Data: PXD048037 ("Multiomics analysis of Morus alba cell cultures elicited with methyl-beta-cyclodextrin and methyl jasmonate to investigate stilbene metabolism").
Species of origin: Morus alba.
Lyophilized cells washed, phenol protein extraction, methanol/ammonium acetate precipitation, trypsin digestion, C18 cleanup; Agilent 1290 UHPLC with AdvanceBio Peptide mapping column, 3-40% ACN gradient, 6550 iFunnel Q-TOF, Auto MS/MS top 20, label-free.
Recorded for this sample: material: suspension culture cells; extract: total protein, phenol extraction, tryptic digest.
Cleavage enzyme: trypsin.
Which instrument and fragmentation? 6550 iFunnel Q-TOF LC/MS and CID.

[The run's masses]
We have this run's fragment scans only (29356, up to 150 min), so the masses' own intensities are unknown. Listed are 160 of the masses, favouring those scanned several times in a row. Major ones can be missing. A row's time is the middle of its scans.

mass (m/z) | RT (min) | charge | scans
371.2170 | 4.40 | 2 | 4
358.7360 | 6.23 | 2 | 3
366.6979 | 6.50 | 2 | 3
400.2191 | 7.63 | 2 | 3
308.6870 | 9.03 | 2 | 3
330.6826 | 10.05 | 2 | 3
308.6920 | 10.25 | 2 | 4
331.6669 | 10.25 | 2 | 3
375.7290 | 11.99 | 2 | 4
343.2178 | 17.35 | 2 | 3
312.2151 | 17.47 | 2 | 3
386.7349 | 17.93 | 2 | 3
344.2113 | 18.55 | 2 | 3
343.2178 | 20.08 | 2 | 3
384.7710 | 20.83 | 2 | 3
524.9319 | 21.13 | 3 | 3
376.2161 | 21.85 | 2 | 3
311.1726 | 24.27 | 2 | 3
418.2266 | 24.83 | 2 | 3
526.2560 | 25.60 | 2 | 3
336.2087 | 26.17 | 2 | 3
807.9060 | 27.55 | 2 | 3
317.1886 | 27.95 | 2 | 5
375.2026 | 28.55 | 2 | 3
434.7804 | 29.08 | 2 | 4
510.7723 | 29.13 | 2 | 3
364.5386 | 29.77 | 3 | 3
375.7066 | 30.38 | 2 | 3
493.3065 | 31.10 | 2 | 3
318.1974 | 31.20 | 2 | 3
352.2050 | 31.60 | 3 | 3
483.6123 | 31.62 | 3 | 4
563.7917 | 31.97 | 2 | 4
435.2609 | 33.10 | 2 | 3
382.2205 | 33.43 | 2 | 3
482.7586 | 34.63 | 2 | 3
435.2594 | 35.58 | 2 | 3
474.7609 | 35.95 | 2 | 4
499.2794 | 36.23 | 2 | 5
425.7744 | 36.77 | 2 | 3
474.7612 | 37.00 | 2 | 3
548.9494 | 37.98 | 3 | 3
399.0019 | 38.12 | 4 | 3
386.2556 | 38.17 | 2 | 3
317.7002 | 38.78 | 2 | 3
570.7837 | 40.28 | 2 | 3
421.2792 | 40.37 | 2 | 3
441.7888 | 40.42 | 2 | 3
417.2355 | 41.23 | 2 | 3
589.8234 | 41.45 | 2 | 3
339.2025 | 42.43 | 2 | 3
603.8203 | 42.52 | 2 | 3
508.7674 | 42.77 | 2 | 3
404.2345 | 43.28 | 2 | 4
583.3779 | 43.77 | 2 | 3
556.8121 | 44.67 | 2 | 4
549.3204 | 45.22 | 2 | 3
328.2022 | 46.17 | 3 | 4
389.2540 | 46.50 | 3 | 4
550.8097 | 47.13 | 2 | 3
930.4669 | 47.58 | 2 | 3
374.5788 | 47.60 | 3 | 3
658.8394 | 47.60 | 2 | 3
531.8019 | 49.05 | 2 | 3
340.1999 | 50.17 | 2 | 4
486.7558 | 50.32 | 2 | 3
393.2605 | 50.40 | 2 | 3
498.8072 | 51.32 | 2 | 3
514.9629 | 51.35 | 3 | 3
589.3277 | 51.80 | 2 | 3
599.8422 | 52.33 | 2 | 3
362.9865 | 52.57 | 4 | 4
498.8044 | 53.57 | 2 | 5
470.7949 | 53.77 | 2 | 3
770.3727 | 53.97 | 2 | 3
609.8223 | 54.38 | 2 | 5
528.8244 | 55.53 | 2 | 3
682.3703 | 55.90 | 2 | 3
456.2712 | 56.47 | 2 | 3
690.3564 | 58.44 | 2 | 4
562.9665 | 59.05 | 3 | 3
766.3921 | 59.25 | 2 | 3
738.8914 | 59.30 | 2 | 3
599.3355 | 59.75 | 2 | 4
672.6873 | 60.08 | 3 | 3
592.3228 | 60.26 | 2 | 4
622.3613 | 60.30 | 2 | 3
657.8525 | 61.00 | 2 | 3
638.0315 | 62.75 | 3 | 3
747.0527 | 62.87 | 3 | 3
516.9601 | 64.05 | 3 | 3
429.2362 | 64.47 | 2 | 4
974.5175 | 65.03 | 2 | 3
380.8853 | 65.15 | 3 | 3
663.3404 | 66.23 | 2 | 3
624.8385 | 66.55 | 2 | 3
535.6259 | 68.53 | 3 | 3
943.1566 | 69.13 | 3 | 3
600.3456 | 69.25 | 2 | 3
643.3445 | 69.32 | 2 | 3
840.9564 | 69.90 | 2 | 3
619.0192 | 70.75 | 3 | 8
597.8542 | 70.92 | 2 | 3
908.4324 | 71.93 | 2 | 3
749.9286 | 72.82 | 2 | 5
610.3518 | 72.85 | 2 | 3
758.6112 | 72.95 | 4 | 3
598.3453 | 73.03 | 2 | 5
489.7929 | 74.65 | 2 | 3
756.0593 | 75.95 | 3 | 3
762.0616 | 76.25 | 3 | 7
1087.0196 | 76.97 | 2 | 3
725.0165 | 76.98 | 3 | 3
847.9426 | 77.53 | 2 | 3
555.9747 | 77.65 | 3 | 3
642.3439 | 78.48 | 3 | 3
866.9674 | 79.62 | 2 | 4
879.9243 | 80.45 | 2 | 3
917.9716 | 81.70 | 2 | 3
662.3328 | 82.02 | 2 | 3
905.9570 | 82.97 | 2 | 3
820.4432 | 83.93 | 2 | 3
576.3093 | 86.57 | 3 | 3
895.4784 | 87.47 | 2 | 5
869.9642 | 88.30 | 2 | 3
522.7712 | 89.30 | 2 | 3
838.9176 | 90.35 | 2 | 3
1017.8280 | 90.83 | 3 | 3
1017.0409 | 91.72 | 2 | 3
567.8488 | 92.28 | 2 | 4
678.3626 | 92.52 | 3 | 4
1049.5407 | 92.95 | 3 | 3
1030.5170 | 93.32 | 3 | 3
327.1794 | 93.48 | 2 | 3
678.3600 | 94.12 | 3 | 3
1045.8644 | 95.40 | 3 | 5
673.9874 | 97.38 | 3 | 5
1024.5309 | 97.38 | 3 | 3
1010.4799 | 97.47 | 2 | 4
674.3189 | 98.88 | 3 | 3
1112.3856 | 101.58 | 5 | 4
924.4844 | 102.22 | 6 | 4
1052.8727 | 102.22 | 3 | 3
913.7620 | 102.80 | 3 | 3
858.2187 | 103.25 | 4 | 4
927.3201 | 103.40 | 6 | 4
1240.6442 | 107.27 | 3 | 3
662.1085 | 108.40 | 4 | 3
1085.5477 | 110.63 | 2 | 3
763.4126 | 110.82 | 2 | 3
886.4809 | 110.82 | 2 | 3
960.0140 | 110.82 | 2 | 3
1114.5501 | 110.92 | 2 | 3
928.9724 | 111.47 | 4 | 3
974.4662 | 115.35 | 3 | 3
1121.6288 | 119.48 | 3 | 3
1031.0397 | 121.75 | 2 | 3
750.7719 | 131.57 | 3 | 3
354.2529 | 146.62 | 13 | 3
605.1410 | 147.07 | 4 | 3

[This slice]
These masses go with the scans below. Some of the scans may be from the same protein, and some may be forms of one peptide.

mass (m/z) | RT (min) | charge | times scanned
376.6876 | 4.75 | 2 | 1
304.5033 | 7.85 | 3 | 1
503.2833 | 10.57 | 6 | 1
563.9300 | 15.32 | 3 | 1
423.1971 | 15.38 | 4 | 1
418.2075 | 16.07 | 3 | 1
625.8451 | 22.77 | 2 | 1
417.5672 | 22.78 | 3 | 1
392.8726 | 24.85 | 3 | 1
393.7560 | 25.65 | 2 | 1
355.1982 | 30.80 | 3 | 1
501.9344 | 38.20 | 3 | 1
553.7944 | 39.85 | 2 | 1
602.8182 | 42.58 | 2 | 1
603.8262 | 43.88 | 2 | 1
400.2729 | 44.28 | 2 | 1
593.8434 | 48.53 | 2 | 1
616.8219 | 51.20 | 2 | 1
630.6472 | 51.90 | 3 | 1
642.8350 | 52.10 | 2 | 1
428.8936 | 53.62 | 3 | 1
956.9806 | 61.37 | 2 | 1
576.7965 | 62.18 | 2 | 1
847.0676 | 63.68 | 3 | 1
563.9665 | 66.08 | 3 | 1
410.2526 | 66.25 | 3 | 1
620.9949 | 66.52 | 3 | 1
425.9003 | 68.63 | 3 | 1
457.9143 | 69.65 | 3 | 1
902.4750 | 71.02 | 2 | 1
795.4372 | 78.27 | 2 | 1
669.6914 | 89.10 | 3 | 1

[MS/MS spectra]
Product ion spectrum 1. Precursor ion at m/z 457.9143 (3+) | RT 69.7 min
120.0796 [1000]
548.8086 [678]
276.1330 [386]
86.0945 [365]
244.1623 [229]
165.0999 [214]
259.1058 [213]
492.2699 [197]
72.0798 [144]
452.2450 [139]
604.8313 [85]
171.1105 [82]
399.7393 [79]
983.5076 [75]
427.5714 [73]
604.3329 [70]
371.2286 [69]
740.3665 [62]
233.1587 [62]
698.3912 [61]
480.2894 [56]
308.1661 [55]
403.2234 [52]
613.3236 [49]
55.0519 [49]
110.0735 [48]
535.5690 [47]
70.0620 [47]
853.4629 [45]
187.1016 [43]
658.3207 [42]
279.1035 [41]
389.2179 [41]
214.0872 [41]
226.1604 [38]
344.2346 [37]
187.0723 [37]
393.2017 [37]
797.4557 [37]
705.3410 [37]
Interpretation: FQIGEVFAHVPK
Estimated confidence: very likely, 90%
Protein: Putative prefoldin subunit 4 (L484_024566, W9RI55, Morus notabilis)
Peak labels: 120.08 -> immonium F, 548.81 -> y_10^2+, 276.13 -> b_2, 86.09 -> immonium L/I, 244.16 -> y_2, 259.11 -> b_2-NH3, 492.27 -> y_9^2+, 72.08 -> immonium V, 452.25 -> precursor-NH3^3+, 604.83 -> y_11-NH3^2+ M+1, 171.11 -> int IG, 604.33 -> y_11-NH3^2+, 698.39 -> y_6, 480.29 -> y_4, 613.32 -> b_11^2+, 110.07 -> immonium H, 389.22 -> b_3, 187.07 -> int GE, 797.46 -> y_7

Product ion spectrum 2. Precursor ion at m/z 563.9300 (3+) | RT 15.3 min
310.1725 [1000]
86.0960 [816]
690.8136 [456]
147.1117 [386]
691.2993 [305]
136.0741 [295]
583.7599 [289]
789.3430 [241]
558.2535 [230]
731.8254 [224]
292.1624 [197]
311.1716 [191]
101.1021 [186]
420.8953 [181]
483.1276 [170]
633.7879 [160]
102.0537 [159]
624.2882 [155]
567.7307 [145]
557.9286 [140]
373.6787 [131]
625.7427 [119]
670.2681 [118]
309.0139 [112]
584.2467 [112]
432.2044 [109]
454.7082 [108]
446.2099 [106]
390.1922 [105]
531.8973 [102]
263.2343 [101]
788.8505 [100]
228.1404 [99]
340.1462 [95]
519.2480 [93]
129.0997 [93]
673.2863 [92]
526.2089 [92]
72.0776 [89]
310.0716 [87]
Interpretation: LNHREEEEEVDYK
Estimated confidence: near certain, 99%
Protein: Nuclear polyadenylated RNA-binding protein 4 (L484_020568, W9SBD2, Morus notabilis)
Peak labels: 310.17 -> y_2, 86.10 -> immonium L/I, 690.81 -> b_11^2+, 147.11 -> y_1, 136.07 -> immonium Y, 583.76 -> b_9^2+, 558.25 -> precursor-NH3^3+, 731.83 -> y_11^2+, 292.16 -> y_2-H2O, 102.05 -> immonium E, 624.29 -> b_10-H2O^2+, 557.93 -> precursor-H2O^3+, 454.71 -> b_7^2+, 446.21 -> b_7-NH3^2+, 390.19 -> b_6^2+, 788.85 -> y_12^2+

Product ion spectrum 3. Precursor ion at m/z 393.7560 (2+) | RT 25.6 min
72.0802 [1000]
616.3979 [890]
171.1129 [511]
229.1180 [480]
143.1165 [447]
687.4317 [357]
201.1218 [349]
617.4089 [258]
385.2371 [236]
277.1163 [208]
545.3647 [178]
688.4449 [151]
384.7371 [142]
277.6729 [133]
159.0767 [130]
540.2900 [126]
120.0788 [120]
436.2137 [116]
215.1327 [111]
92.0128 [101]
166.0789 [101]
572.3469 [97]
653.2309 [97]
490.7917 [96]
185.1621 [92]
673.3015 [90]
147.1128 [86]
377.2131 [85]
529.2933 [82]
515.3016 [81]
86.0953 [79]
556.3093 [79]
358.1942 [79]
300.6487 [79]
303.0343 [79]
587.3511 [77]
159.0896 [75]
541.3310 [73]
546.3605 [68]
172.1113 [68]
Interpretation: VAAVTVVK
Estimated confidence: very likely, 90%
Protein: Protein WEAK CHLOROPLAST MOVEMENT UNDER BLUE LIGHT 1 (L484_006336, W9SAM1, Morus notabilis)
Peak labels: 72.08 -> immonium V, 616.40 -> y_6, 171.11 -> b_2, 143.12 -> a_2, 687.43 -> y_7, 201.12 -> int VT, 385.24 -> precursor-NH3^2+, 545.36 -> y_5, 147.11 -> y_1, 541.33 -> b_6

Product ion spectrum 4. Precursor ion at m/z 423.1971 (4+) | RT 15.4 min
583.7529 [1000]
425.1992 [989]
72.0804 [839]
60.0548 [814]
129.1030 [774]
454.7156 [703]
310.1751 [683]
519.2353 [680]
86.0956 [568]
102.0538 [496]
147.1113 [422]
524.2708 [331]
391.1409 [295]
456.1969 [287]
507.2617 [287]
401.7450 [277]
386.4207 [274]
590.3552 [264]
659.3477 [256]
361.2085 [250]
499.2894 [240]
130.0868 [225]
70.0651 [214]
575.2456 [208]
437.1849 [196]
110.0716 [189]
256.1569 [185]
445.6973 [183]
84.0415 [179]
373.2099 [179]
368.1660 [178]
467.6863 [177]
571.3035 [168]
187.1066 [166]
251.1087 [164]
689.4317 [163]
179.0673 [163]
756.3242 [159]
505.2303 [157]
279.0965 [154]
Same neutral mass as scan 2, in a different charge state and at about the same time. Shared peaks include that scan's b_7^2+, b_9^2+, y_1 and y_2.
Interpretation: LNHREEEEEVDYK
Estimated confidence: near certain, 99%
Protein: Nuclear polyadenylated RNA-binding protein 4 (L484_020568, W9SBD2, Morus notabilis)
Peak labels: 583.75 -> b_9^2+, 425.20 -> y_3, 72.08 -> immonium V, 129.10 -> y_1-H2O, 454.72 -> b_7^2+, 310.18 -> y_2, 519.24 -> b_8^2+, 86.10 -> immonium L/I, 102.05 -> immonium E, 147.11 -> y_1, 524.27 -> y_4, 456.20 -> y_7^2+, 130.09 -> y_1-NH3, 575.25 -> b_9-NH3^2+, 110.07 -> immonium H, 279.10 -> int DY

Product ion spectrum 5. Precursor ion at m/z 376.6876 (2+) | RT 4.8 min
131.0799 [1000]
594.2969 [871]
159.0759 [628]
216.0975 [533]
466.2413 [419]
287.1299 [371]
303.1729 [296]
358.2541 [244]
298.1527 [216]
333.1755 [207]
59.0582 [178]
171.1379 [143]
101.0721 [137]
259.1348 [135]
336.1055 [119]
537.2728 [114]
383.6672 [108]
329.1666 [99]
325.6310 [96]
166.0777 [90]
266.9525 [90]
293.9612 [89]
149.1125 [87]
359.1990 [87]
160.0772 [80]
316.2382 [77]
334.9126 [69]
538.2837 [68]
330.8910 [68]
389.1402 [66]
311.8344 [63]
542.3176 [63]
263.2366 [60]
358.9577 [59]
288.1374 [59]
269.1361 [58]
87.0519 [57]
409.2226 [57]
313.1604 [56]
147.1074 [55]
Interpretation: SAGAYGAR
Estimated confidence: near certain, 99%
Protein: Nuclear polyadenylated RNA-binding protein 4 (L484_020568, W9SBD2, Morus notabilis)
Peak labels: 131.08 -> a_2, 594.30 -> y_6, 159.08 -> b_2, 216.10 -> b_3, 466.24 -> y_4, 287.13 -> b_4, 303.17 -> y_3, 333.18 -> y_7^2+, 537.27 -> y_5, 160.08 -> b_2 M+1

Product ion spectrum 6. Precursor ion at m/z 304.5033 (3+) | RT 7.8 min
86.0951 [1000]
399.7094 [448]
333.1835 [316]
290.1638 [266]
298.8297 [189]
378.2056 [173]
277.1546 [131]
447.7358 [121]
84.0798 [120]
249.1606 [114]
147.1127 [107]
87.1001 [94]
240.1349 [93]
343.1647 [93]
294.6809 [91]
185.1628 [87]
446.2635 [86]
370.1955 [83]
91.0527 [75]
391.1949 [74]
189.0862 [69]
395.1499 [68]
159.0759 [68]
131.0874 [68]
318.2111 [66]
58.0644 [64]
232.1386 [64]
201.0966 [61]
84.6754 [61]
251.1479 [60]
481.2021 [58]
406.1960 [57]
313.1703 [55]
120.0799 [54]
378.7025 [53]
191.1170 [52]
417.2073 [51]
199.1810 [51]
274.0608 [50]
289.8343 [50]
Interpretation: LLHDDKK[Carbamyl]
Estimated confidence: toss-up, 45%
Could also be: LLHDDK[Carbamyl]K [toss-up, 45%]
Same sequence; the site is what is uncertain.
Protein: alpha-mannosidase (L484_008682, W9R0T3, Morus notabilis)
Peak labels (first sequence): 86.10 -> immonium L/I, 399.71 -> y_6^2+, 298.83 -> precursor-NH3^3+, 84.08 -> immonium K-NH3, 87.10 -> immonium L/I M+1, 240.13 -> b_4^2+, 343.16 -> y_5^2+, 391.19 -> y_6-NH3^2+, 318.21 -> y_2, 251.15 -> int LH, 481.20 -> int LHDD, 199.18 -> a_2

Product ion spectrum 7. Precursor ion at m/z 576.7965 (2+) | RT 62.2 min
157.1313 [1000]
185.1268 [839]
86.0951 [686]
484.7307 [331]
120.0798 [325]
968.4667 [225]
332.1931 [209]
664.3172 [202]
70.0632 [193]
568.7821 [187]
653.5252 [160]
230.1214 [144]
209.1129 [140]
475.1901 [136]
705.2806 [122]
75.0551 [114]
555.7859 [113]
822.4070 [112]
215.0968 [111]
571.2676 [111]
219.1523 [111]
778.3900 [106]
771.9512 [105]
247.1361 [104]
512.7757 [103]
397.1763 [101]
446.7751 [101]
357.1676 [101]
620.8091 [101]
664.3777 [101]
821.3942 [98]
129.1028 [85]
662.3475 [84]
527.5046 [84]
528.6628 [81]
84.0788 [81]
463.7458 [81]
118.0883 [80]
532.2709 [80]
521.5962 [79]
Interpretation: no confident match

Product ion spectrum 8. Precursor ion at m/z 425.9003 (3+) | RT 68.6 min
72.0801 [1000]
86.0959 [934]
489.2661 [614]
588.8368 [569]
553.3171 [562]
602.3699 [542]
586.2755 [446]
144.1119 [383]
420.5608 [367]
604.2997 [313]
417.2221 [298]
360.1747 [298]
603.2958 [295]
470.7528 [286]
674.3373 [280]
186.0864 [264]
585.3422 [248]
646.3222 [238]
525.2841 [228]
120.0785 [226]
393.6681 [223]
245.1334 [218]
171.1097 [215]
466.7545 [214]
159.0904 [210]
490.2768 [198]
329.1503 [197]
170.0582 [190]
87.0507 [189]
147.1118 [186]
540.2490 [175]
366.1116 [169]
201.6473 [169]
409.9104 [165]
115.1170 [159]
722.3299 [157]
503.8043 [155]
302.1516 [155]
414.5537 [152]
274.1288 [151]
Interpretation: no peptide assigned

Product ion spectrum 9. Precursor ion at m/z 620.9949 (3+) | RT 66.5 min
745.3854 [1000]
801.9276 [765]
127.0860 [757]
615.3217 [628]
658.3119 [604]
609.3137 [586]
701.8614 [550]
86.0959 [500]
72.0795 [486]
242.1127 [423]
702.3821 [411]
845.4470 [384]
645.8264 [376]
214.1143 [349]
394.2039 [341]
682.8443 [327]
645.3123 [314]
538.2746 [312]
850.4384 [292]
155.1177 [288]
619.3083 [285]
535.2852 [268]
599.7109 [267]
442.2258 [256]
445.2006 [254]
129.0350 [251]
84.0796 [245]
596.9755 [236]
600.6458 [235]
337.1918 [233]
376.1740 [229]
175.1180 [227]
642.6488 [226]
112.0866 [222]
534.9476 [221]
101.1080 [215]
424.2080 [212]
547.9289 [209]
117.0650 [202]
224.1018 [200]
Interpretation: K[Carbamyl]SLSINEFLKPAEGER
Estimated confidence: toss-up, 40%
Protein: Hyaluronan/mRNA-binding protein domain-containing protein (L484_024026, W9RPW5, Morus notabilis), if the peptide is right
Peak labels: 745.39 -> y_13^2+, 801.93 -> y_14^2+, 615.32 -> precursor-NH3^3+, 658.31 -> y_6, 701.86 -> y_12^2+, 86.10 -> immonium L/I, 242.11 -> b_2-NH3, 845.45 -> y_15^2+, 442.23 -> b_4-NH3, 84.08 -> immonium K-NH3, 175.12 -> y_1, 112.09 -> immonium R-NH3, 101.11 -> immonium K

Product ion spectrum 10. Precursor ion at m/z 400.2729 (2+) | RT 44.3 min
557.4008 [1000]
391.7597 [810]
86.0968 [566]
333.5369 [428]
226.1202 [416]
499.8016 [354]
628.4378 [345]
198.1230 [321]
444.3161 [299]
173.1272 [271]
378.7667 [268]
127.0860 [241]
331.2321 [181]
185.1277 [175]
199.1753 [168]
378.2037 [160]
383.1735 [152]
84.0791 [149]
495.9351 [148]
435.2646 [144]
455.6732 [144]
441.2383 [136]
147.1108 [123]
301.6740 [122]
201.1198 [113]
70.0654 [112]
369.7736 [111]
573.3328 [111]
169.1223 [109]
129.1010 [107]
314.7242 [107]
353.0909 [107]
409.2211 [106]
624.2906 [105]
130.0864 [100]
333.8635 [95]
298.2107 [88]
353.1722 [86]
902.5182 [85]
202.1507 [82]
Interpretation: K[Carbamyl]ALLALK
Estimated confidence: very likely, 90%
Protein: Hyaluronan/mRNA-binding protein domain-containing protein (L484_024026, W9RPW5, Morus notabilis)
Peak labels: 557.40 -> y_5, 391.76 -> precursor-NH3^2+, 86.10 -> immonium L/I, 226.12 -> b_2-NH3, 628.44 -> y_6, 444.32 -> y_4, 331.23 -> y_3, 185.13 -> int AL, 84.08 -> immonium K-NH3, 147.11 -> y_1, 129.10 -> y_1-H2O, 314.72 -> y_6^2+, 130.09 -> y_1-NH3, 298.21 -> int ALL

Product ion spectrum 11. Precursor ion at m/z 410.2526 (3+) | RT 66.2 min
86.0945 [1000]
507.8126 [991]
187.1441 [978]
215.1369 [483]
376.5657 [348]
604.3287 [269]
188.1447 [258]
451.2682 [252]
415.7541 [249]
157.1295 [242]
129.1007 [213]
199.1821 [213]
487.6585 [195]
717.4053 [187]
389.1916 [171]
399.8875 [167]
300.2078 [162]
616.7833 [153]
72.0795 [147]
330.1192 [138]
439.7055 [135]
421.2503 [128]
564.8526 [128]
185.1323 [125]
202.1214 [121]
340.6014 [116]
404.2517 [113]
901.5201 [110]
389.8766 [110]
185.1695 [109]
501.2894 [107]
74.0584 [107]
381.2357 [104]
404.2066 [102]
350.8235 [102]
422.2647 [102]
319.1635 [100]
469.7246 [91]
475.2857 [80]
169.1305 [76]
Interpretation: TLLALIEEAKK
Estimated confidence: very likely, 90%
Protein: Small ribosomal subunit protein mS35 mitochondrial conserved domain-containing protein (L484_013264, W9S469, Morus notabilis)
Peak labels: 86.09 -> immonium L/I, 507.81 -> y_9^2+, 187.14 -> a_2, 215.14 -> b_2, 604.33 -> y_5, 451.27 -> y_8^2+, 415.75 -> y_7^2+, 129.10 -> y_1-H2O, 717.41 -> y_6, 404.25 -> precursor-H2O^3+, 901.52 -> y_8, 74.06 -> y_1^2+, 475.29 -> y_4

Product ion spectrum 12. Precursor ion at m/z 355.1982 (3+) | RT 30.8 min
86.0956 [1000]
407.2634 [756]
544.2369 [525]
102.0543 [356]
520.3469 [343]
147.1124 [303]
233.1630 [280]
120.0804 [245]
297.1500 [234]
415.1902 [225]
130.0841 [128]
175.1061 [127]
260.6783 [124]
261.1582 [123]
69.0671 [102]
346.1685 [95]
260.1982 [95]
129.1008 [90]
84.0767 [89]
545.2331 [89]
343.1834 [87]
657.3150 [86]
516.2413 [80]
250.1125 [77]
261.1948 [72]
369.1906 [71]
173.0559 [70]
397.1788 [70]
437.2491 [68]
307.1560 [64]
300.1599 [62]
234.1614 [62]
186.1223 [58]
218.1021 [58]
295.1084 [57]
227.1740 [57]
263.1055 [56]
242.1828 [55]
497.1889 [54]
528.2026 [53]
Interpretation: KGNDEIFIK
Estimated confidence: near certain, 99%
Protein: Hyaluronan/mRNA-binding protein domain-containing protein (L484_024026, W9RPW5, Morus notabilis)
Peak labels: 86.10 -> immonium L/I, 407.26 -> y_3, 544.24 -> b_5, 102.05 -> immonium E, 520.35 -> y_4, 147.11 -> y_1, 233.16 -> int IF-CO, 120.08 -> immonium F, 415.19 -> b_4, 130.08 -> y_1-NH3, 260.68 -> y_4^2+, 261.16 -> int IF, 260.20 -> y_2, 129.10 -> y_1-H2O, 657.32 -> b_6, 516.24 -> a_5, 397.18 -> b_4-H2O, 186.12 -> b_2, 242.18 -> y_2-H2O

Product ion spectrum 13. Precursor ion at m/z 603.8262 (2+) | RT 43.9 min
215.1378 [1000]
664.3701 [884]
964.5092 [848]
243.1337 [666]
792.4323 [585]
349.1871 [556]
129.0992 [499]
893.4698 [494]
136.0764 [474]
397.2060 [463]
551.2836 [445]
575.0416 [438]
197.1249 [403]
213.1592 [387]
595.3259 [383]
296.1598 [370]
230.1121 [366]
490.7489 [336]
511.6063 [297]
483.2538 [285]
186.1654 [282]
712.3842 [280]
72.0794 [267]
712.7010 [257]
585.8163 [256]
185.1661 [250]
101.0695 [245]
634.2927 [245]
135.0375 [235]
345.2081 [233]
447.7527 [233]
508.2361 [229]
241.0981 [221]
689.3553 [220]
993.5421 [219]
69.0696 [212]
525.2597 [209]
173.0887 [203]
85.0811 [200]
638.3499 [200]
Interpretation: EIATQITTAMK
Estimated confidence: near certain, 99%
Protein: alpha-mannosidase (L484_008682, W9R0T3, Morus notabilis)
Peak labels: 215.14 -> a_2, 664.37 -> y_6, 964.51 -> y_9, 243.13 -> b_2, 792.43 -> y_7, 349.19 -> y_3, 893.47 -> y_8, 397.21 -> b_4-H2O, 551.28 -> y_5, 296.16 -> b_3-H2O, 230.11 -> int TQ, 101.07 -> immonium Q, 525.26 -> b_5-H2O, 638.35 -> b_6-H2O

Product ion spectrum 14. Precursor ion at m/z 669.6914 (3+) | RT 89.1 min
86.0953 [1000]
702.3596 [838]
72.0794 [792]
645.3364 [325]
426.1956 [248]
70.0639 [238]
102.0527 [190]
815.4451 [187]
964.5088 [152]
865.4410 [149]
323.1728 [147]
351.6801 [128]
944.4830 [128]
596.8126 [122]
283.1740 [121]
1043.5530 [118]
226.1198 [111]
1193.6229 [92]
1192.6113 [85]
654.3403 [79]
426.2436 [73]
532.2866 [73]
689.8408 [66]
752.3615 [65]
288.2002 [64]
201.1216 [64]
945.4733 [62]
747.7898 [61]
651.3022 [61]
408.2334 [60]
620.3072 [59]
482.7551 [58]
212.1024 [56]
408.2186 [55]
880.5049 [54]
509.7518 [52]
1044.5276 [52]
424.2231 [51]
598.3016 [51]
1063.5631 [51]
Interpretation: GGPVDPQTLVVELGPMEIR
Estimated confidence: near certain, 99%
Protein: alpha-mannosidase (L484_008682, W9R0T3, Morus notabilis)
Peak labels: 86.10 -> immonium L/I, 702.36 -> y_6, 72.08 -> immonium V, 645.34 -> y_5, 426.20 -> b_5, 70.06 -> immonium P, 815.45 -> y_7, 964.51 -> b_10, 865.44 -> b_9, 323.17 -> y_5^2+, 351.68 -> y_6^2+, 944.48 -> y_8, 1043.55 -> y_9, 226.12 -> int PQ, 1193.62 -> b_12 M+1, 1192.61 -> b_12, 752.36 -> b_8, 288.20 -> y_2, 651.30 -> b_7, 212.10 -> b_3, 408.22 -> y_7^2+, 1063.56 -> b_11

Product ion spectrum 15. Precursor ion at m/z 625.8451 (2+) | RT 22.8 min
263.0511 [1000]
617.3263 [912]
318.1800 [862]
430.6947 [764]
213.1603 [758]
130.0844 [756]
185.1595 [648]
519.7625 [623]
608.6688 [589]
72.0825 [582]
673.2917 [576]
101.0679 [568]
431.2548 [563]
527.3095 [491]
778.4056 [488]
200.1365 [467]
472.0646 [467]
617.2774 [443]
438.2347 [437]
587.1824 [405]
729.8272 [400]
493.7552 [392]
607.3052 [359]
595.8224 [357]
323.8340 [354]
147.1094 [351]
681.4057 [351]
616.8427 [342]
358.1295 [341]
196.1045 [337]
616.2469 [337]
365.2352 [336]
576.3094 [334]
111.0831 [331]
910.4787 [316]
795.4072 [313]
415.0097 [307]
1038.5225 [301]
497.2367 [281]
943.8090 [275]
Interpretation: VIQDNHIINGK
Estimated confidence: near certain, 99%
Protein: Nuclear polyadenylated RNA-binding protein 4 (L484_020568, W9SBD2, Morus notabilis)
Peak labels: 617.33 -> precursor-NH3^2+, 318.18 -> y_3, 213.16 -> b_2, 130.08 -> y_1-NH3, 519.76 -> y_9^2+, 72.08 -> immonium V, 431.25 -> y_4, 527.31 -> y_5-NH3, 778.41 -> y_7-NH3, 438.23 -> b_4-H2O, 681.41 -> y_6, 616.84 -> precursor-H2O^2+, 576.31 -> y_10^2+, 910.48 -> y_8, 1038.52 -> y_9

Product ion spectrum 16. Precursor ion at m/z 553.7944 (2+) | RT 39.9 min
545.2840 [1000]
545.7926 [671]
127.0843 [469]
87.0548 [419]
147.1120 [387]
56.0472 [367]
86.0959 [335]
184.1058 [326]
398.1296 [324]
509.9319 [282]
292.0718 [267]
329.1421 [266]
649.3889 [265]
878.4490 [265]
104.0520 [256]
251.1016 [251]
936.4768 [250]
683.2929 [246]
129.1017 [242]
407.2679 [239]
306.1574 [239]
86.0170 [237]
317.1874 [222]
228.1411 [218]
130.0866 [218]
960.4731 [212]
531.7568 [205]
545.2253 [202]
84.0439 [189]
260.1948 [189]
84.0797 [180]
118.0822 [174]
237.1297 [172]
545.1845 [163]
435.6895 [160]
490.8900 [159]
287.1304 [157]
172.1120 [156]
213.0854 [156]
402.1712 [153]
Compared with scan 12, this peptide measures about 43.00 Da heavier. Recurring here: scan 12's y_1, y_2 and y_3.
Interpretation: K[Carbamyl]GNDEIFIK
Estimated confidence: very likely, 85%
Protein: Hyaluronan/mRNA-binding protein domain-containing protein (L484_024026, W9RPW5, Morus notabilis)
Peak labels: 545.28 -> precursor-NH3^2+, 87.05 -> immonium N, 147.11 -> y_1, 86.10 -> immonium L/I, 649.39 -> y_5, 878.45 -> y_7, 683.29 -> b_6-NH3, 129.10 -> y_1-H2O, 407.27 -> y_3, 130.09 -> y_1-NH3, 960.47 -> b_8, 84.04 -> immonium E-H2O, 260.19 -> y_2, 84.08 -> immonium K-NH3

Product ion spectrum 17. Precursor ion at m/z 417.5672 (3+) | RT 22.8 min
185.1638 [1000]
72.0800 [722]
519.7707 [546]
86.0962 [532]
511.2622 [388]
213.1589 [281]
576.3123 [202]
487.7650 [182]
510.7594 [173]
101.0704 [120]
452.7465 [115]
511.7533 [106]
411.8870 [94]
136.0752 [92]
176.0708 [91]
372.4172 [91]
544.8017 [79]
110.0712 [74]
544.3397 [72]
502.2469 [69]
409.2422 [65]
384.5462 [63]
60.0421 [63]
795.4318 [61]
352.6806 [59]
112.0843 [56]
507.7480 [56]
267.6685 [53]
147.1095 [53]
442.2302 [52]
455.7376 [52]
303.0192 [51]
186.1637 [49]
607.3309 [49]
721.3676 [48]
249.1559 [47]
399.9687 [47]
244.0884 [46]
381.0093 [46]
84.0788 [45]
The same neutral mass as scan 15, at another charge and at about the same time. Recurring here: that scan's b_2, y_9^2+ and y_10^2+.
Interpretation: VIQDNHIINGK
Estimated confidence: near certain, 99%
Protein: Nuclear polyadenylated RNA-binding protein 4 (L484_020568, W9SBD2, Morus notabilis)
Peak labels: 185.16 -> a_2, 72.08 -> immonium V, 519.77 -> y_9^2+, 86.10 -> immonium L/I, 511.26 -> y_9-NH3^2+, 213.16 -> b_2, 576.31 -> y_10^2+, 510.76 -> y_9-H2O^2+, 101.07 -> immonium Q, 411.89 -> precursor-NH3^3+, 110.07 -> immonium H, 544.34 -> y_5, 795.43 -> y_7, 147.11 -> y_1, 455.74 -> y_8^2+

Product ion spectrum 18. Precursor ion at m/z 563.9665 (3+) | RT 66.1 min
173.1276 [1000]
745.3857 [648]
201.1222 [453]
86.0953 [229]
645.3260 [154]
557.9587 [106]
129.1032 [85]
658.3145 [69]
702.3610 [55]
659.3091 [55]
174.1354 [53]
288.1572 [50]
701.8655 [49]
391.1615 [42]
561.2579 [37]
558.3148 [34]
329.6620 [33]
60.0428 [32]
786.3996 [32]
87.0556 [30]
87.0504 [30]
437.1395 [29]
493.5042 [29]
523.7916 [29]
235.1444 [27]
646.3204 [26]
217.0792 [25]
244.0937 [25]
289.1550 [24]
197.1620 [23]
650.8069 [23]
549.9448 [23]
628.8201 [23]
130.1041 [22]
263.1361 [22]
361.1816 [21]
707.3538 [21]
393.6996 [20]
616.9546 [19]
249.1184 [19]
Interpretation: SLSINEFLKPAEGER
Estimated confidence: near certain, 99%
Protein: Hyaluronan/mRNA-binding protein domain-containing protein (L484_024026, W9RPW5, Morus notabilis)
Peak labels: 173.13 -> a_2, 745.39 -> y_13^2+, 201.12 -> b_2, 86.10 -> immonium L/I, 645.33 -> y_11^2+, 557.96 -> precursor-H2O^3+, 658.31 -> y_6, 702.36 -> y_12^2+ M+1, 288.16 -> b_3, 701.87 -> y_12^2+, 391.16 -> int NEF, 561.26 -> y_5, 329.66 -> y_6^2+, 786.40 -> y_7, 87.06 -> immonium N, 523.79 -> y_9^2+, 244.09 -> int NE, 361.18 -> y_3

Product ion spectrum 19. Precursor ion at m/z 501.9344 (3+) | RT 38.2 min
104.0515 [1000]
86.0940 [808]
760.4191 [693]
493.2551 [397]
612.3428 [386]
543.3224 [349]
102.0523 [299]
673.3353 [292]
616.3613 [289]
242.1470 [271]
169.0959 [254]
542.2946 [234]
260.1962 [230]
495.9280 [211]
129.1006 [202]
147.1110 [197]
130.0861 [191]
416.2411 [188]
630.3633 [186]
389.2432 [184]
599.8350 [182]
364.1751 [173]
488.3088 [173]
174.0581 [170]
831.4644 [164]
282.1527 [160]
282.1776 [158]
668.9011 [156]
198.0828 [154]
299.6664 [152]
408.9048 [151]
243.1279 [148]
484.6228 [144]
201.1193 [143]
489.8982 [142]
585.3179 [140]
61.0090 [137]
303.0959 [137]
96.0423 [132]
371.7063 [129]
Interpretation: GNKLEMAGSQVEIK
Estimated confidence: near certain, 99%
Protein: Nuclear polyadenylated RNA-binding protein 4 (L484_020568, W9SBD2, Morus notabilis)
Peak labels: 104.05 -> immonium M, 86.09 -> immonium L/I, 760.42 -> y_7, 673.34 -> b_6, 616.36 -> y_5, 542.29 -> b_5, 260.20 -> y_2, 495.93 -> precursor-H2O^3+, 147.11 -> y_1, 130.09 -> y_1-NH3, 389.24 -> y_3, 364.18 -> b_7-NH3^2+, 488.31 -> y_4, 831.46 -> y_8, 282.15 -> b_3-H2O, 371.71 -> y_7-H2O^2+

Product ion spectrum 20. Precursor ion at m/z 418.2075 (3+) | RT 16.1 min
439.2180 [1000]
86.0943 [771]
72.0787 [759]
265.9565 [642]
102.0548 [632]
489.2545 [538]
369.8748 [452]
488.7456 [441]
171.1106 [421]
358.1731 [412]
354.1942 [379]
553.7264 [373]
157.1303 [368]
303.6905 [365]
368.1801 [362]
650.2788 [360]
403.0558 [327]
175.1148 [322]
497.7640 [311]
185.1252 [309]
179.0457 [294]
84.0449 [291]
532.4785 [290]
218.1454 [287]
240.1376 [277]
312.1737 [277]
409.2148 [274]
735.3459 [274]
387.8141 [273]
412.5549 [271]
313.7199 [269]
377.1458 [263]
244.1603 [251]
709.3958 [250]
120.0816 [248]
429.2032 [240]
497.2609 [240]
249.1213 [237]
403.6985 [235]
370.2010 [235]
Interpretation: EFVAASDEEKK
Estimated confidence: very likely, 90%
Protein: protein disulfide-isomerase (L484_001906, W9R6P5, Morus notabilis)
Peak labels: 439.22 -> y_8^2+, 72.08 -> immonium V, 102.05 -> a_1, 488.75 -> y_9^2+, 358.17 -> b_3-H2O, 368.18 -> y_6^2+, 84.04 -> immonium E-H2O, 735.35 -> y_6, 120.08 -> immonium F, 249.12 -> a_2, 403.70 -> y_7^2+

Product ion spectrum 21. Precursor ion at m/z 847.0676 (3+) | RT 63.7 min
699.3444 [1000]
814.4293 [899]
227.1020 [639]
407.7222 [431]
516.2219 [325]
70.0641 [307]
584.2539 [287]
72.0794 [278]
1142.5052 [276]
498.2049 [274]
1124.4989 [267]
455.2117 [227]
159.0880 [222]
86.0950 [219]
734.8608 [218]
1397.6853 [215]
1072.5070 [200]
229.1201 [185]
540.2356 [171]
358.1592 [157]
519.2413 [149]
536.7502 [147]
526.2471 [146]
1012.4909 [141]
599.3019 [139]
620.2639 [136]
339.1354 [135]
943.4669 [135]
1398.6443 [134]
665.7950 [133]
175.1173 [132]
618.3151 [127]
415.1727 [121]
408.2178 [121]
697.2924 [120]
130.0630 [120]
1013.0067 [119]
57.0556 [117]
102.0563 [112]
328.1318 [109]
Interpretation: GNWGTPTDEIAPEVEEPVVENEK
Estimated confidence: very likely, 90%
Protein: Hyaluronan/mRNA-binding protein domain-containing protein (L484_024026, W9RPW5, Morus notabilis)
Peak labels: 699.34 -> y_12^2+, 814.43 -> y_7, 227.10 -> int PE, 407.72 -> y_7^2+, 516.22 -> b_5, 70.06 -> immonium P, 584.25 -> int PEVEE, 72.08 -> immonium V, 1142.51 -> b_11, 498.20 -> b_5-H2O, 1124.50 -> b_11-H2O, 455.21 -> int PEVE, 86.10 -> immonium L/I, 734.86 -> y_13^2+, 1397.69 -> y_12, 1072.51 -> y_9, 229.12 -> int EV, 358.16 -> int DEI, 519.24 -> y_4, 1012.49 -> y_18^2+, 943.47 -> y_8, 618.32 -> y_5, 415.17 -> b_4, 697.29 -> b_7-NH3, 102.06 -> immonium E

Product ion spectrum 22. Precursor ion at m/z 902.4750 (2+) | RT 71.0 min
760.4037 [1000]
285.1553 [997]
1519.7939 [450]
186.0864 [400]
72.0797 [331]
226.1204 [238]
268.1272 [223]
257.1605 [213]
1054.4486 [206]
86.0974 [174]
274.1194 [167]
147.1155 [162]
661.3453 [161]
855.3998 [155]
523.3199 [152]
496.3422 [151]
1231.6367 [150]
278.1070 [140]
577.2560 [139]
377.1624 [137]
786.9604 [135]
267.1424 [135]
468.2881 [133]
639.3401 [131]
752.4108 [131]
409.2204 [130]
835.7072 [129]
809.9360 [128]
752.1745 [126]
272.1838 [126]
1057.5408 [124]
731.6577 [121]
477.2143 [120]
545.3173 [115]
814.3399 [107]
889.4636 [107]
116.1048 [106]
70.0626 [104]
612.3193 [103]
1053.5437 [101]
Interpretation: NAVPGSILYLDGNLETK
Estimated confidence: very likely, 90%
Protein: Single-stranded DNA-binding protein (L484_022283, W9SGS7, Morus notabilis)
Peak labels: 760.40 -> y_14^2+, 285.16 -> b_3, 1519.79 -> y_14, 186.09 -> b_2, 72.08 -> immonium V, 268.13 -> b_3-NH3, 257.16 -> a_3, 86.10 -> immonium L/I, 147.12 -> y_1, 661.35 -> y_6, 267.14 -> b_3-H2O, 639.34 -> b_7, 809.94 -> y_15^2+, 889.46 -> y_8, 70.06 -> immonium P

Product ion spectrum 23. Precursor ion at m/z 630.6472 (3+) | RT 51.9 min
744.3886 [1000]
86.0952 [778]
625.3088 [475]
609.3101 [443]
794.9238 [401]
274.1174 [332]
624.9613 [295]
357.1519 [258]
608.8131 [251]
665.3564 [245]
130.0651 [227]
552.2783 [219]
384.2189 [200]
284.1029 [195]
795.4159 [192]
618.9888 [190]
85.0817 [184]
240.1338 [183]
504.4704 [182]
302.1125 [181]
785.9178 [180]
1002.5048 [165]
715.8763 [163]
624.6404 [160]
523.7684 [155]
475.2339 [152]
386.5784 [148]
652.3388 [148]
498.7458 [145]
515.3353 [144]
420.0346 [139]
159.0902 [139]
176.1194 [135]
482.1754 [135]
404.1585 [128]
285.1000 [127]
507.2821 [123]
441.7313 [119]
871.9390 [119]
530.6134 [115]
Interpretation: [Formyl]-SWTGTIIGPHNTVHEGR
Estimated confidence: toss-up, 55%
Could also be: S[Formyl]WTGTIIGPHNTVHEGR [long shot, 30%]
Same sequence; the site is what is uncertain.
Protein: Ubiquitin-conjugating enzyme E2 variant 1C (L484_018853, W9S0B5, Morus notabilis)
Peak labels (first sequence): 744.39 -> y_14^2+, 86.10 -> immonium L/I, 794.92 -> y_15^2+, 274.12 -> a_2, 624.96 -> precursor-NH3^3+, 608.81 -> y_11^2+, 665.36 -> y_12^2+, 552.28 -> y_10^2+, 284.10 -> b_2-H2O, 302.11 -> b_2, 785.92 -> y_15-H2O^2+, 715.88 -> y_13^2+, 624.64 -> precursor-H2O^3+, 523.77 -> y_9^2+, 475.23 -> y_8^2+, 159.09 -> immonium W

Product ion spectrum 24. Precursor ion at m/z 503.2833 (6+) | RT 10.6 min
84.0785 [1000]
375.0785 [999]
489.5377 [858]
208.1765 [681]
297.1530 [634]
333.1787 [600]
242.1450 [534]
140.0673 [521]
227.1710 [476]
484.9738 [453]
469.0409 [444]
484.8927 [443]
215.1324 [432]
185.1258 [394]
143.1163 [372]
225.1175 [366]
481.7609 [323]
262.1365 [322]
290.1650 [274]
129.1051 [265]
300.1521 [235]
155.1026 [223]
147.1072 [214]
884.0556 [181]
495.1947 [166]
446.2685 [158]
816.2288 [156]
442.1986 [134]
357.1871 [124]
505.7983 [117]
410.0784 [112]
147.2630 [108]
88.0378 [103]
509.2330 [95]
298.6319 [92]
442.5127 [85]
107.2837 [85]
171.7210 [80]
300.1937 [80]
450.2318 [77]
Interpretation: no confident match

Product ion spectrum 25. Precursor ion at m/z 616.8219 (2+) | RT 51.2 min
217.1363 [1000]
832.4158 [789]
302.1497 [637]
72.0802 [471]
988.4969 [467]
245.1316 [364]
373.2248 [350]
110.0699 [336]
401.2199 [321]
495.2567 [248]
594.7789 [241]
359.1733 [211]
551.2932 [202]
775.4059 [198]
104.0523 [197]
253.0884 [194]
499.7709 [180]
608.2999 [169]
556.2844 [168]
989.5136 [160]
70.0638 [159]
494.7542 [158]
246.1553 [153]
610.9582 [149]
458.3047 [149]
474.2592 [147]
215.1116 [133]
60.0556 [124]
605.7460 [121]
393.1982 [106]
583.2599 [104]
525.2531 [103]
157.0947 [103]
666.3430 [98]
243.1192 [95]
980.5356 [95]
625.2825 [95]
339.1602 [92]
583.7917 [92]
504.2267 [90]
Interpretation: MLGVGDSDLVAR
Estimated confidence: near certain, 99%
Protein: phosphoribosylaminoimidazole carboxylase (L484_024548, W9RQT0, Morus notabilis)
Peak labels: 217.14 -> a_2, 832.42 -> y_8, 302.15 -> b_3, 72.08 -> immonium V, 988.50 -> y_10, 245.13 -> b_2, 373.22 -> a_4, 401.22 -> b_4, 551.29 -> y_11^2+, 775.41 -> y_7, 104.05 -> immonium M, 608.30 -> precursor-NH3^2+, 494.75 -> y_10^2+, 246.16 -> y_2, 458.30 -> y_4, 157.09 -> int GV

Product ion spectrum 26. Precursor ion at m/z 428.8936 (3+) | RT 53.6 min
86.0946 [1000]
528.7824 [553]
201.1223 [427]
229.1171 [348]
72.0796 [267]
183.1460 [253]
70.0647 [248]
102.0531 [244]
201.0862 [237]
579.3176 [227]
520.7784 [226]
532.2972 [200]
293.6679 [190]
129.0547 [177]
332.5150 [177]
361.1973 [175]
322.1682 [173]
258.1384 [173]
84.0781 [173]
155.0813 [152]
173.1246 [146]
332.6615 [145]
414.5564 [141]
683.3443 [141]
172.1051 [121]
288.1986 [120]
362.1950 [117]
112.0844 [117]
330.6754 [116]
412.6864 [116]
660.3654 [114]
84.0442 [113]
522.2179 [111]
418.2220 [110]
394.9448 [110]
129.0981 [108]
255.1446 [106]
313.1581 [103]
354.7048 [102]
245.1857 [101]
Interpretation: IDPLGEGAK[Carbamyl]WR
Estimated confidence: toss-up, 40%
Protein: alpha-mannosidase (L484_008682, W9R0T3, Morus notabilis), if the peptide is right
Peak labels: 86.09 -> immonium L/I, 528.78 -> y_9^2+, 201.12 -> a_2, 229.12 -> b_2, 70.06 -> immonium P, 102.05 -> immonium E, 532.30 -> y_3, 361.20 -> y_2, 322.17 -> y_5-NH3^2+, 258.14 -> y_3-NH3^2+, 84.04 -> immonium E-H2O

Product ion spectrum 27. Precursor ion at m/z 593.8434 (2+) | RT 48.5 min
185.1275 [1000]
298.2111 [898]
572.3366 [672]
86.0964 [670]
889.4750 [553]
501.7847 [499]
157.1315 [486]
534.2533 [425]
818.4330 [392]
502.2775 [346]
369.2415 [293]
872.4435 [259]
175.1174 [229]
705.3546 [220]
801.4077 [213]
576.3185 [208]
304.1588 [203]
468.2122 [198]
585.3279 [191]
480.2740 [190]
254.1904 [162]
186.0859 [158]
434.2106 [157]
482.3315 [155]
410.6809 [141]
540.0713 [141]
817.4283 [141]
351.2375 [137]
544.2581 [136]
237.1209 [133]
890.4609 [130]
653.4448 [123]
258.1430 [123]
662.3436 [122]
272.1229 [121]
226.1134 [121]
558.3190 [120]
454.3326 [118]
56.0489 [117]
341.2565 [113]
Interpretation: ALLALK[Carbamyl]TEER
Estimated confidence: likely, 80%
Protein: Hyaluronan/mRNA-binding protein domain-containing protein (L484_024026, W9RPW5, Morus notabilis), if the peptide is right
Peak labels: 185.13 -> b_2, 298.21 -> b_3, 86.10 -> immonium L/I, 889.48 -> y_7, 501.78 -> y_8^2+, 157.13 -> a_2, 534.25 -> y_4, 818.43 -> y_6, 872.44 -> y_7-NH3, 175.12 -> y_1, 705.35 -> y_5, 801.41 -> y_6-NH3, 304.16 -> y_2, 585.33 -> precursor-NH3^2+, 482.33 -> b_5, 351.24 -> b_4-H2O, 653.44 -> b_6, 558.32 -> y_9^2+

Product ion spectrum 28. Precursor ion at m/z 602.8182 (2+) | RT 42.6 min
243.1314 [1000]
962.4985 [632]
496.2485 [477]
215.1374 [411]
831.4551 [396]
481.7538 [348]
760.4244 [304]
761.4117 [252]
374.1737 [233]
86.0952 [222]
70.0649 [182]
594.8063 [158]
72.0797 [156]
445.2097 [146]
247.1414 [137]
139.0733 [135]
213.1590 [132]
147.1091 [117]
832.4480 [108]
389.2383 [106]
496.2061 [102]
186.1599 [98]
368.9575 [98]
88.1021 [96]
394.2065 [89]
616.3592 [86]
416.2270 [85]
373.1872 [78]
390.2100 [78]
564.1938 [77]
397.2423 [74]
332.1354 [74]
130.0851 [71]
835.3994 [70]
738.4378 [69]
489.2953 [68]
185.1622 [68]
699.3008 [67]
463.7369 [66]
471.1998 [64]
Relative to scan 19, this peptide measures about 299.16 Da lighter. The peaks in common include that scan's y_3, y_5, y_7 and y_8. Moved by the same mass: that scan's b_5 to 243.13 (b_2 here), b_6 to 374.17 (b_3 here).
Interpretation: LEMAGSQVEIK
Estimated confidence: near certain, 99%
Protein: Nuclear polyadenylated RNA-binding protein 4 (L484_020568, W9SBD2, Morus notabilis)
Peak labels: 243.13 -> b_2, 962.50 -> y_9, 215.14 -> a_2, 831.46 -> y_8, 481.75 -> y_9^2+, 760.42 -> y_7, 374.17 -> b_3, 86.10 -> immonium L/I, 72.08 -> immonium V, 445.21 -> b_4, 389.24 -> y_3, 616.36 -> y_5, 416.23 -> y_8^2+, 130.09 -> y_1-NH3, 699.30 -> b_7-H2O

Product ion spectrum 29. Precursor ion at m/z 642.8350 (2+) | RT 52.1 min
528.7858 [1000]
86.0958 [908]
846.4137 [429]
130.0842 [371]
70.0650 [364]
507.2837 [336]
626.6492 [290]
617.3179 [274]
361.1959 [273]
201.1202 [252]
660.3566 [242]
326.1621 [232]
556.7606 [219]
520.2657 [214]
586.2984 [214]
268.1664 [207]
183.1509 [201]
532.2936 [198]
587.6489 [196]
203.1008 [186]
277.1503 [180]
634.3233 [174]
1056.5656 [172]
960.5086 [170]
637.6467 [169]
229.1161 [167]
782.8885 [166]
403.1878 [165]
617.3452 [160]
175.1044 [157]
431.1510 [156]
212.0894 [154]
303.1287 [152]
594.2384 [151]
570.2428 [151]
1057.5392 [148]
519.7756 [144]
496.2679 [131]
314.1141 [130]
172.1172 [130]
Interpretation: IDPLGEGAK[Carbamyl]WR
Estimated confidence: very likely, 85%
Protein: alpha-mannosidase (L484_008682, W9R0T3, Morus notabilis)
Peak labels: 528.79 -> y_9^2+, 86.10 -> immonium L/I, 846.41 -> y_7, 70.07 -> immonium P, 361.20 -> y_2, 201.12 -> a_2, 660.36 -> y_5, 520.27 -> y_9-NH3^2+, 586.30 -> y_10^2+, 268.17 -> int PLG, 532.29 -> y_3, 634.32 -> precursor-NH3^2+, 1056.57 -> y_9, 229.12 -> b_2, 519.78 -> y_9-H2O^2+, 496.27 -> b_5

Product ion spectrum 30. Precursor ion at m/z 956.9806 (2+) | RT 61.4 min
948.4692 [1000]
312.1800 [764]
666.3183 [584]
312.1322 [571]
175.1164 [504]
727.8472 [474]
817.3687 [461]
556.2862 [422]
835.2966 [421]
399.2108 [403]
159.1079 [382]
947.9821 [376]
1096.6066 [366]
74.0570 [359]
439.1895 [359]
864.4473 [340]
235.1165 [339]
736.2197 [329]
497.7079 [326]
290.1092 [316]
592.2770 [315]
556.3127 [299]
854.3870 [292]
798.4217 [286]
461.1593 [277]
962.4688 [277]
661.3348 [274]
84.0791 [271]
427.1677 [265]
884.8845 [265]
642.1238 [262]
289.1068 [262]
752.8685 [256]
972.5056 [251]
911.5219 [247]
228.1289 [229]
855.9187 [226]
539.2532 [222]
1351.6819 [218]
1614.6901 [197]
Interpretation: SVGGSSLNDGQIELMLHR
Estimated confidence: very likely, 90%
Protein: alpha-mannosidase (L484_008682, W9R0T3, Morus notabilis)
Peak labels: 948.47 -> precursor-NH3^2+, 312.18 -> y_2, 175.12 -> y_1, 817.37 -> b_9, 947.98 -> precursor-H2O^2+, 1096.61 -> y_9, 556.31 -> y_4, 798.42 -> y_6, 911.52 -> y_7

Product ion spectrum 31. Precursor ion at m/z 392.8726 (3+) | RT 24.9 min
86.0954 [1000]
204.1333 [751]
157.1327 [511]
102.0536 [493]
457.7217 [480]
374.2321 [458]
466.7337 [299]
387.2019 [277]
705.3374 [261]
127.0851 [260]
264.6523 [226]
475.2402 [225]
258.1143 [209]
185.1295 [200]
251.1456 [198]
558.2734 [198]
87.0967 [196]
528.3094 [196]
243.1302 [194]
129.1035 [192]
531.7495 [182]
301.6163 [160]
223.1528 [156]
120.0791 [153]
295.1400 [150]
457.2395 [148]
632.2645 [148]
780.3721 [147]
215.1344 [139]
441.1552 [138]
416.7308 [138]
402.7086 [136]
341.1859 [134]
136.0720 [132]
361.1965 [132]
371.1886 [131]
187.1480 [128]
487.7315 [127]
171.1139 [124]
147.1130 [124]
Interpretation: unidentified

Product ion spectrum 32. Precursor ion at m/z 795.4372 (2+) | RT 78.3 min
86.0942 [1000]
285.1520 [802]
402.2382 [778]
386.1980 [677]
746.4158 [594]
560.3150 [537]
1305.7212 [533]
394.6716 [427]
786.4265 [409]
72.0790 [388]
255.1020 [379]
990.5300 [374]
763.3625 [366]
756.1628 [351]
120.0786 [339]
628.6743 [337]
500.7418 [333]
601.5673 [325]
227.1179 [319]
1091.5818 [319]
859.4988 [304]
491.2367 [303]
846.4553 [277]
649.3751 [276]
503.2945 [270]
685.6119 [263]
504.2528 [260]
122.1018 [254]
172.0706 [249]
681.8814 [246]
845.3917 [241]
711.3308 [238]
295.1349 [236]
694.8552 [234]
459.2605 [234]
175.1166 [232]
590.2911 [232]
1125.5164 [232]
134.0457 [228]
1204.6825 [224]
Interpretation: NGLTLTMLSVGTGGIR
Estimated confidence: near certain, 99%
Protein: Single-stranded DNA-binding protein (L484_022283, W9SGS7, Morus notabilis)
Peak labels: 86.09 -> immonium L/I, 285.15 -> b_3, 402.24 -> y_4, 386.20 -> b_4, 746.42 -> y_8, 560.32 -> y_6, 1305.72 -> y_13, 786.43 -> precursor-H2O^2+, 72.08 -> immonium V, 990.53 -> y_10, 1091.58 -> y_11, 859.50 -> y_9, 503.29 -> y_5, 172.07 -> b_2, 459.26 -> int LTML, 175.12 -> y_1, 1204.68 -> y_12

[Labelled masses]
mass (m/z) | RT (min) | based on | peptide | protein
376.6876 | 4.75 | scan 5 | SAGAYGAR | Nuclear polyadenylated RNA-binding protein 4 (W9SBD2)
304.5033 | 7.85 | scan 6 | LLHDDKK[Carbamyl] (site uncertain) | alpha-mannosidase (W9R0T3)
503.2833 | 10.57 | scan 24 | not assigned | -
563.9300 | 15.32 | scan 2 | LNHREEEEEVDYK | Nuclear polyadenylated RNA-binding protein 4 (W9SBD2)
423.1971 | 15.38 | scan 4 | LNHREEEEEVDYK | Nuclear polyadenylated RNA-binding protein 4 (W9SBD2)
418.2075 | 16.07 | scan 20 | EFVAASDEEKK | protein disulfide-isomerase (W9R6P5)
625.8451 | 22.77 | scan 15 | VIQDNHIINGK | Nuclear polyadenylated RNA-binding protein 4 (W9SBD2)
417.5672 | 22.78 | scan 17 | VIQDNHIINGK | Nuclear polyadenylated RNA-binding protein 4 (W9SBD2)
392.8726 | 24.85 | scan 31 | not assigned | -
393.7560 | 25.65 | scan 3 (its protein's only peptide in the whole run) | VAAVTVVK | Protein WEAK CHLOROPLAST MOVEMENT UNDER BLUE LIGHT 1 (W9SAM1) (rests on one peptide)
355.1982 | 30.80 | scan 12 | KGNDEIFIK | Hyaluronan/mRNA-binding protein domain-containing protein (W9RPW5)
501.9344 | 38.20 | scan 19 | GNKLEMAGSQVEIK | Nuclear polyadenylated RNA-binding protein 4 (W9SBD2)
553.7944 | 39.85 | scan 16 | K[Carbamyl]GNDEIFIK | Hyaluronan/mRNA-binding protein domain-containing protein (W9RPW5)
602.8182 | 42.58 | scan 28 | LEMAGSQVEIK | Nuclear polyadenylated RNA-binding protein 4 (W9SBD2)
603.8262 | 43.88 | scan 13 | EIATQITTAMK | alpha-mannosidase (W9R0T3)
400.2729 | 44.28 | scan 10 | K[Carbamyl]ALLALK | Hyaluronan/mRNA-binding protein domain-containing protein (W9RPW5)
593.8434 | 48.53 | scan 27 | ALLALK[Carbamyl]TEER (uncertain) | Hyaluronan/mRNA-binding protein domain-containing protein (W9RPW5), if the peptide is right
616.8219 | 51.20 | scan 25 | MLGVGDSDLVAR | phosphoribosylaminoimidazole carboxylase (W9RQT0)
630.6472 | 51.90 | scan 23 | [Formyl]-SWTGTIIGPHNTVHEGR (site uncertain) | Ubiquitin-conjugating enzyme E2 variant 1C (W9S0B5)
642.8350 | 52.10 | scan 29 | IDPLGEGAK[Carbamyl]WR | alpha-mannosidase (W9R0T3)
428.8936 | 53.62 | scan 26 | IDPLGEGAK[Carbamyl]WR (only a guess) | alpha-mannosidase (W9R0T3), if the peptide is right
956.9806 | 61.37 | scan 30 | SVGGSSLNDGQIELMLHR | alpha-mannosidase (W9R0T3)
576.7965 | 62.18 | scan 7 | not assigned | -
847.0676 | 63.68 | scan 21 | GNWGTPTDEIAPEVEEPVVENEK | Hyaluronan/mRNA-binding protein domain-containing protein (W9RPW5)
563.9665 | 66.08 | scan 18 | SLSINEFLKPAEGER | Hyaluronan/mRNA-binding protein domain-containing protein (W9RPW5)
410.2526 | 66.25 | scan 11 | TLLALIEEAKK | Small ribosomal subunit protein mS35 mitochondrial conserved domain-containing protein (W9S469)
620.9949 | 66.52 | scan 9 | K[Carbamyl]SLSINEFLKPAEGER (only a guess) | Hyaluronan/mRNA-binding protein domain-containing protein (W9RPW5), if the peptide is right
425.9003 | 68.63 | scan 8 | not assigned | -
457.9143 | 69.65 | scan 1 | FQIGEVFAHVPK | Putative prefoldin subunit 4 (W9RI55)
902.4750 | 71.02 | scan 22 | NAVPGSILYLDGNLETK | Single-stranded DNA-binding protein (W9SGS7)
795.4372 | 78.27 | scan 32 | NGLTLTMLSVGTGGIR | Single-stranded DNA-binding protein (W9SGS7)
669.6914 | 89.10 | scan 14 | GGPVDPQTLVVELGPMEIR | alpha-mannosidase (W9R0T3)

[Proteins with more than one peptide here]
- Scans 2, 4, 5, 15, 17, 19 and 28: 5 peptides of Nuclear polyadenylated RNA-binding protein 4 (L484_020568, W9SBD2, Morus notabilis). These scans cover residues 21-33, 131-141, 223-236 and 287-294 of its 422 residues.
- Scans 6, 13, 14, 29 and 30: 5 peptides of alpha-mannosidase (L484_008682, W9R0T3, Morus notabilis). These scans cover residues 598-608, 668-685, 687-693, 722-732 and 859-877 of its 891 residues. Scan 26 may belong here too.
- Scans 10, 12, 16, 18 and 21: 4 peptides of Hyaluronan/mRNA-binding protein domain-containing protein (L484_024026, W9RPW5, Morus notabilis). These scans cover residues 206-228, 276-282, 303-311 and 332-346 of its 463 residues. Scans 9 and 27 may belong here too.
- Scans 22 and 32: 2 peptides of Single-stranded DNA-binding protein (L484_022283, W9SGS7, Morus notabilis). These scans cover residues 108-123 and 162-178 of its 226 residues.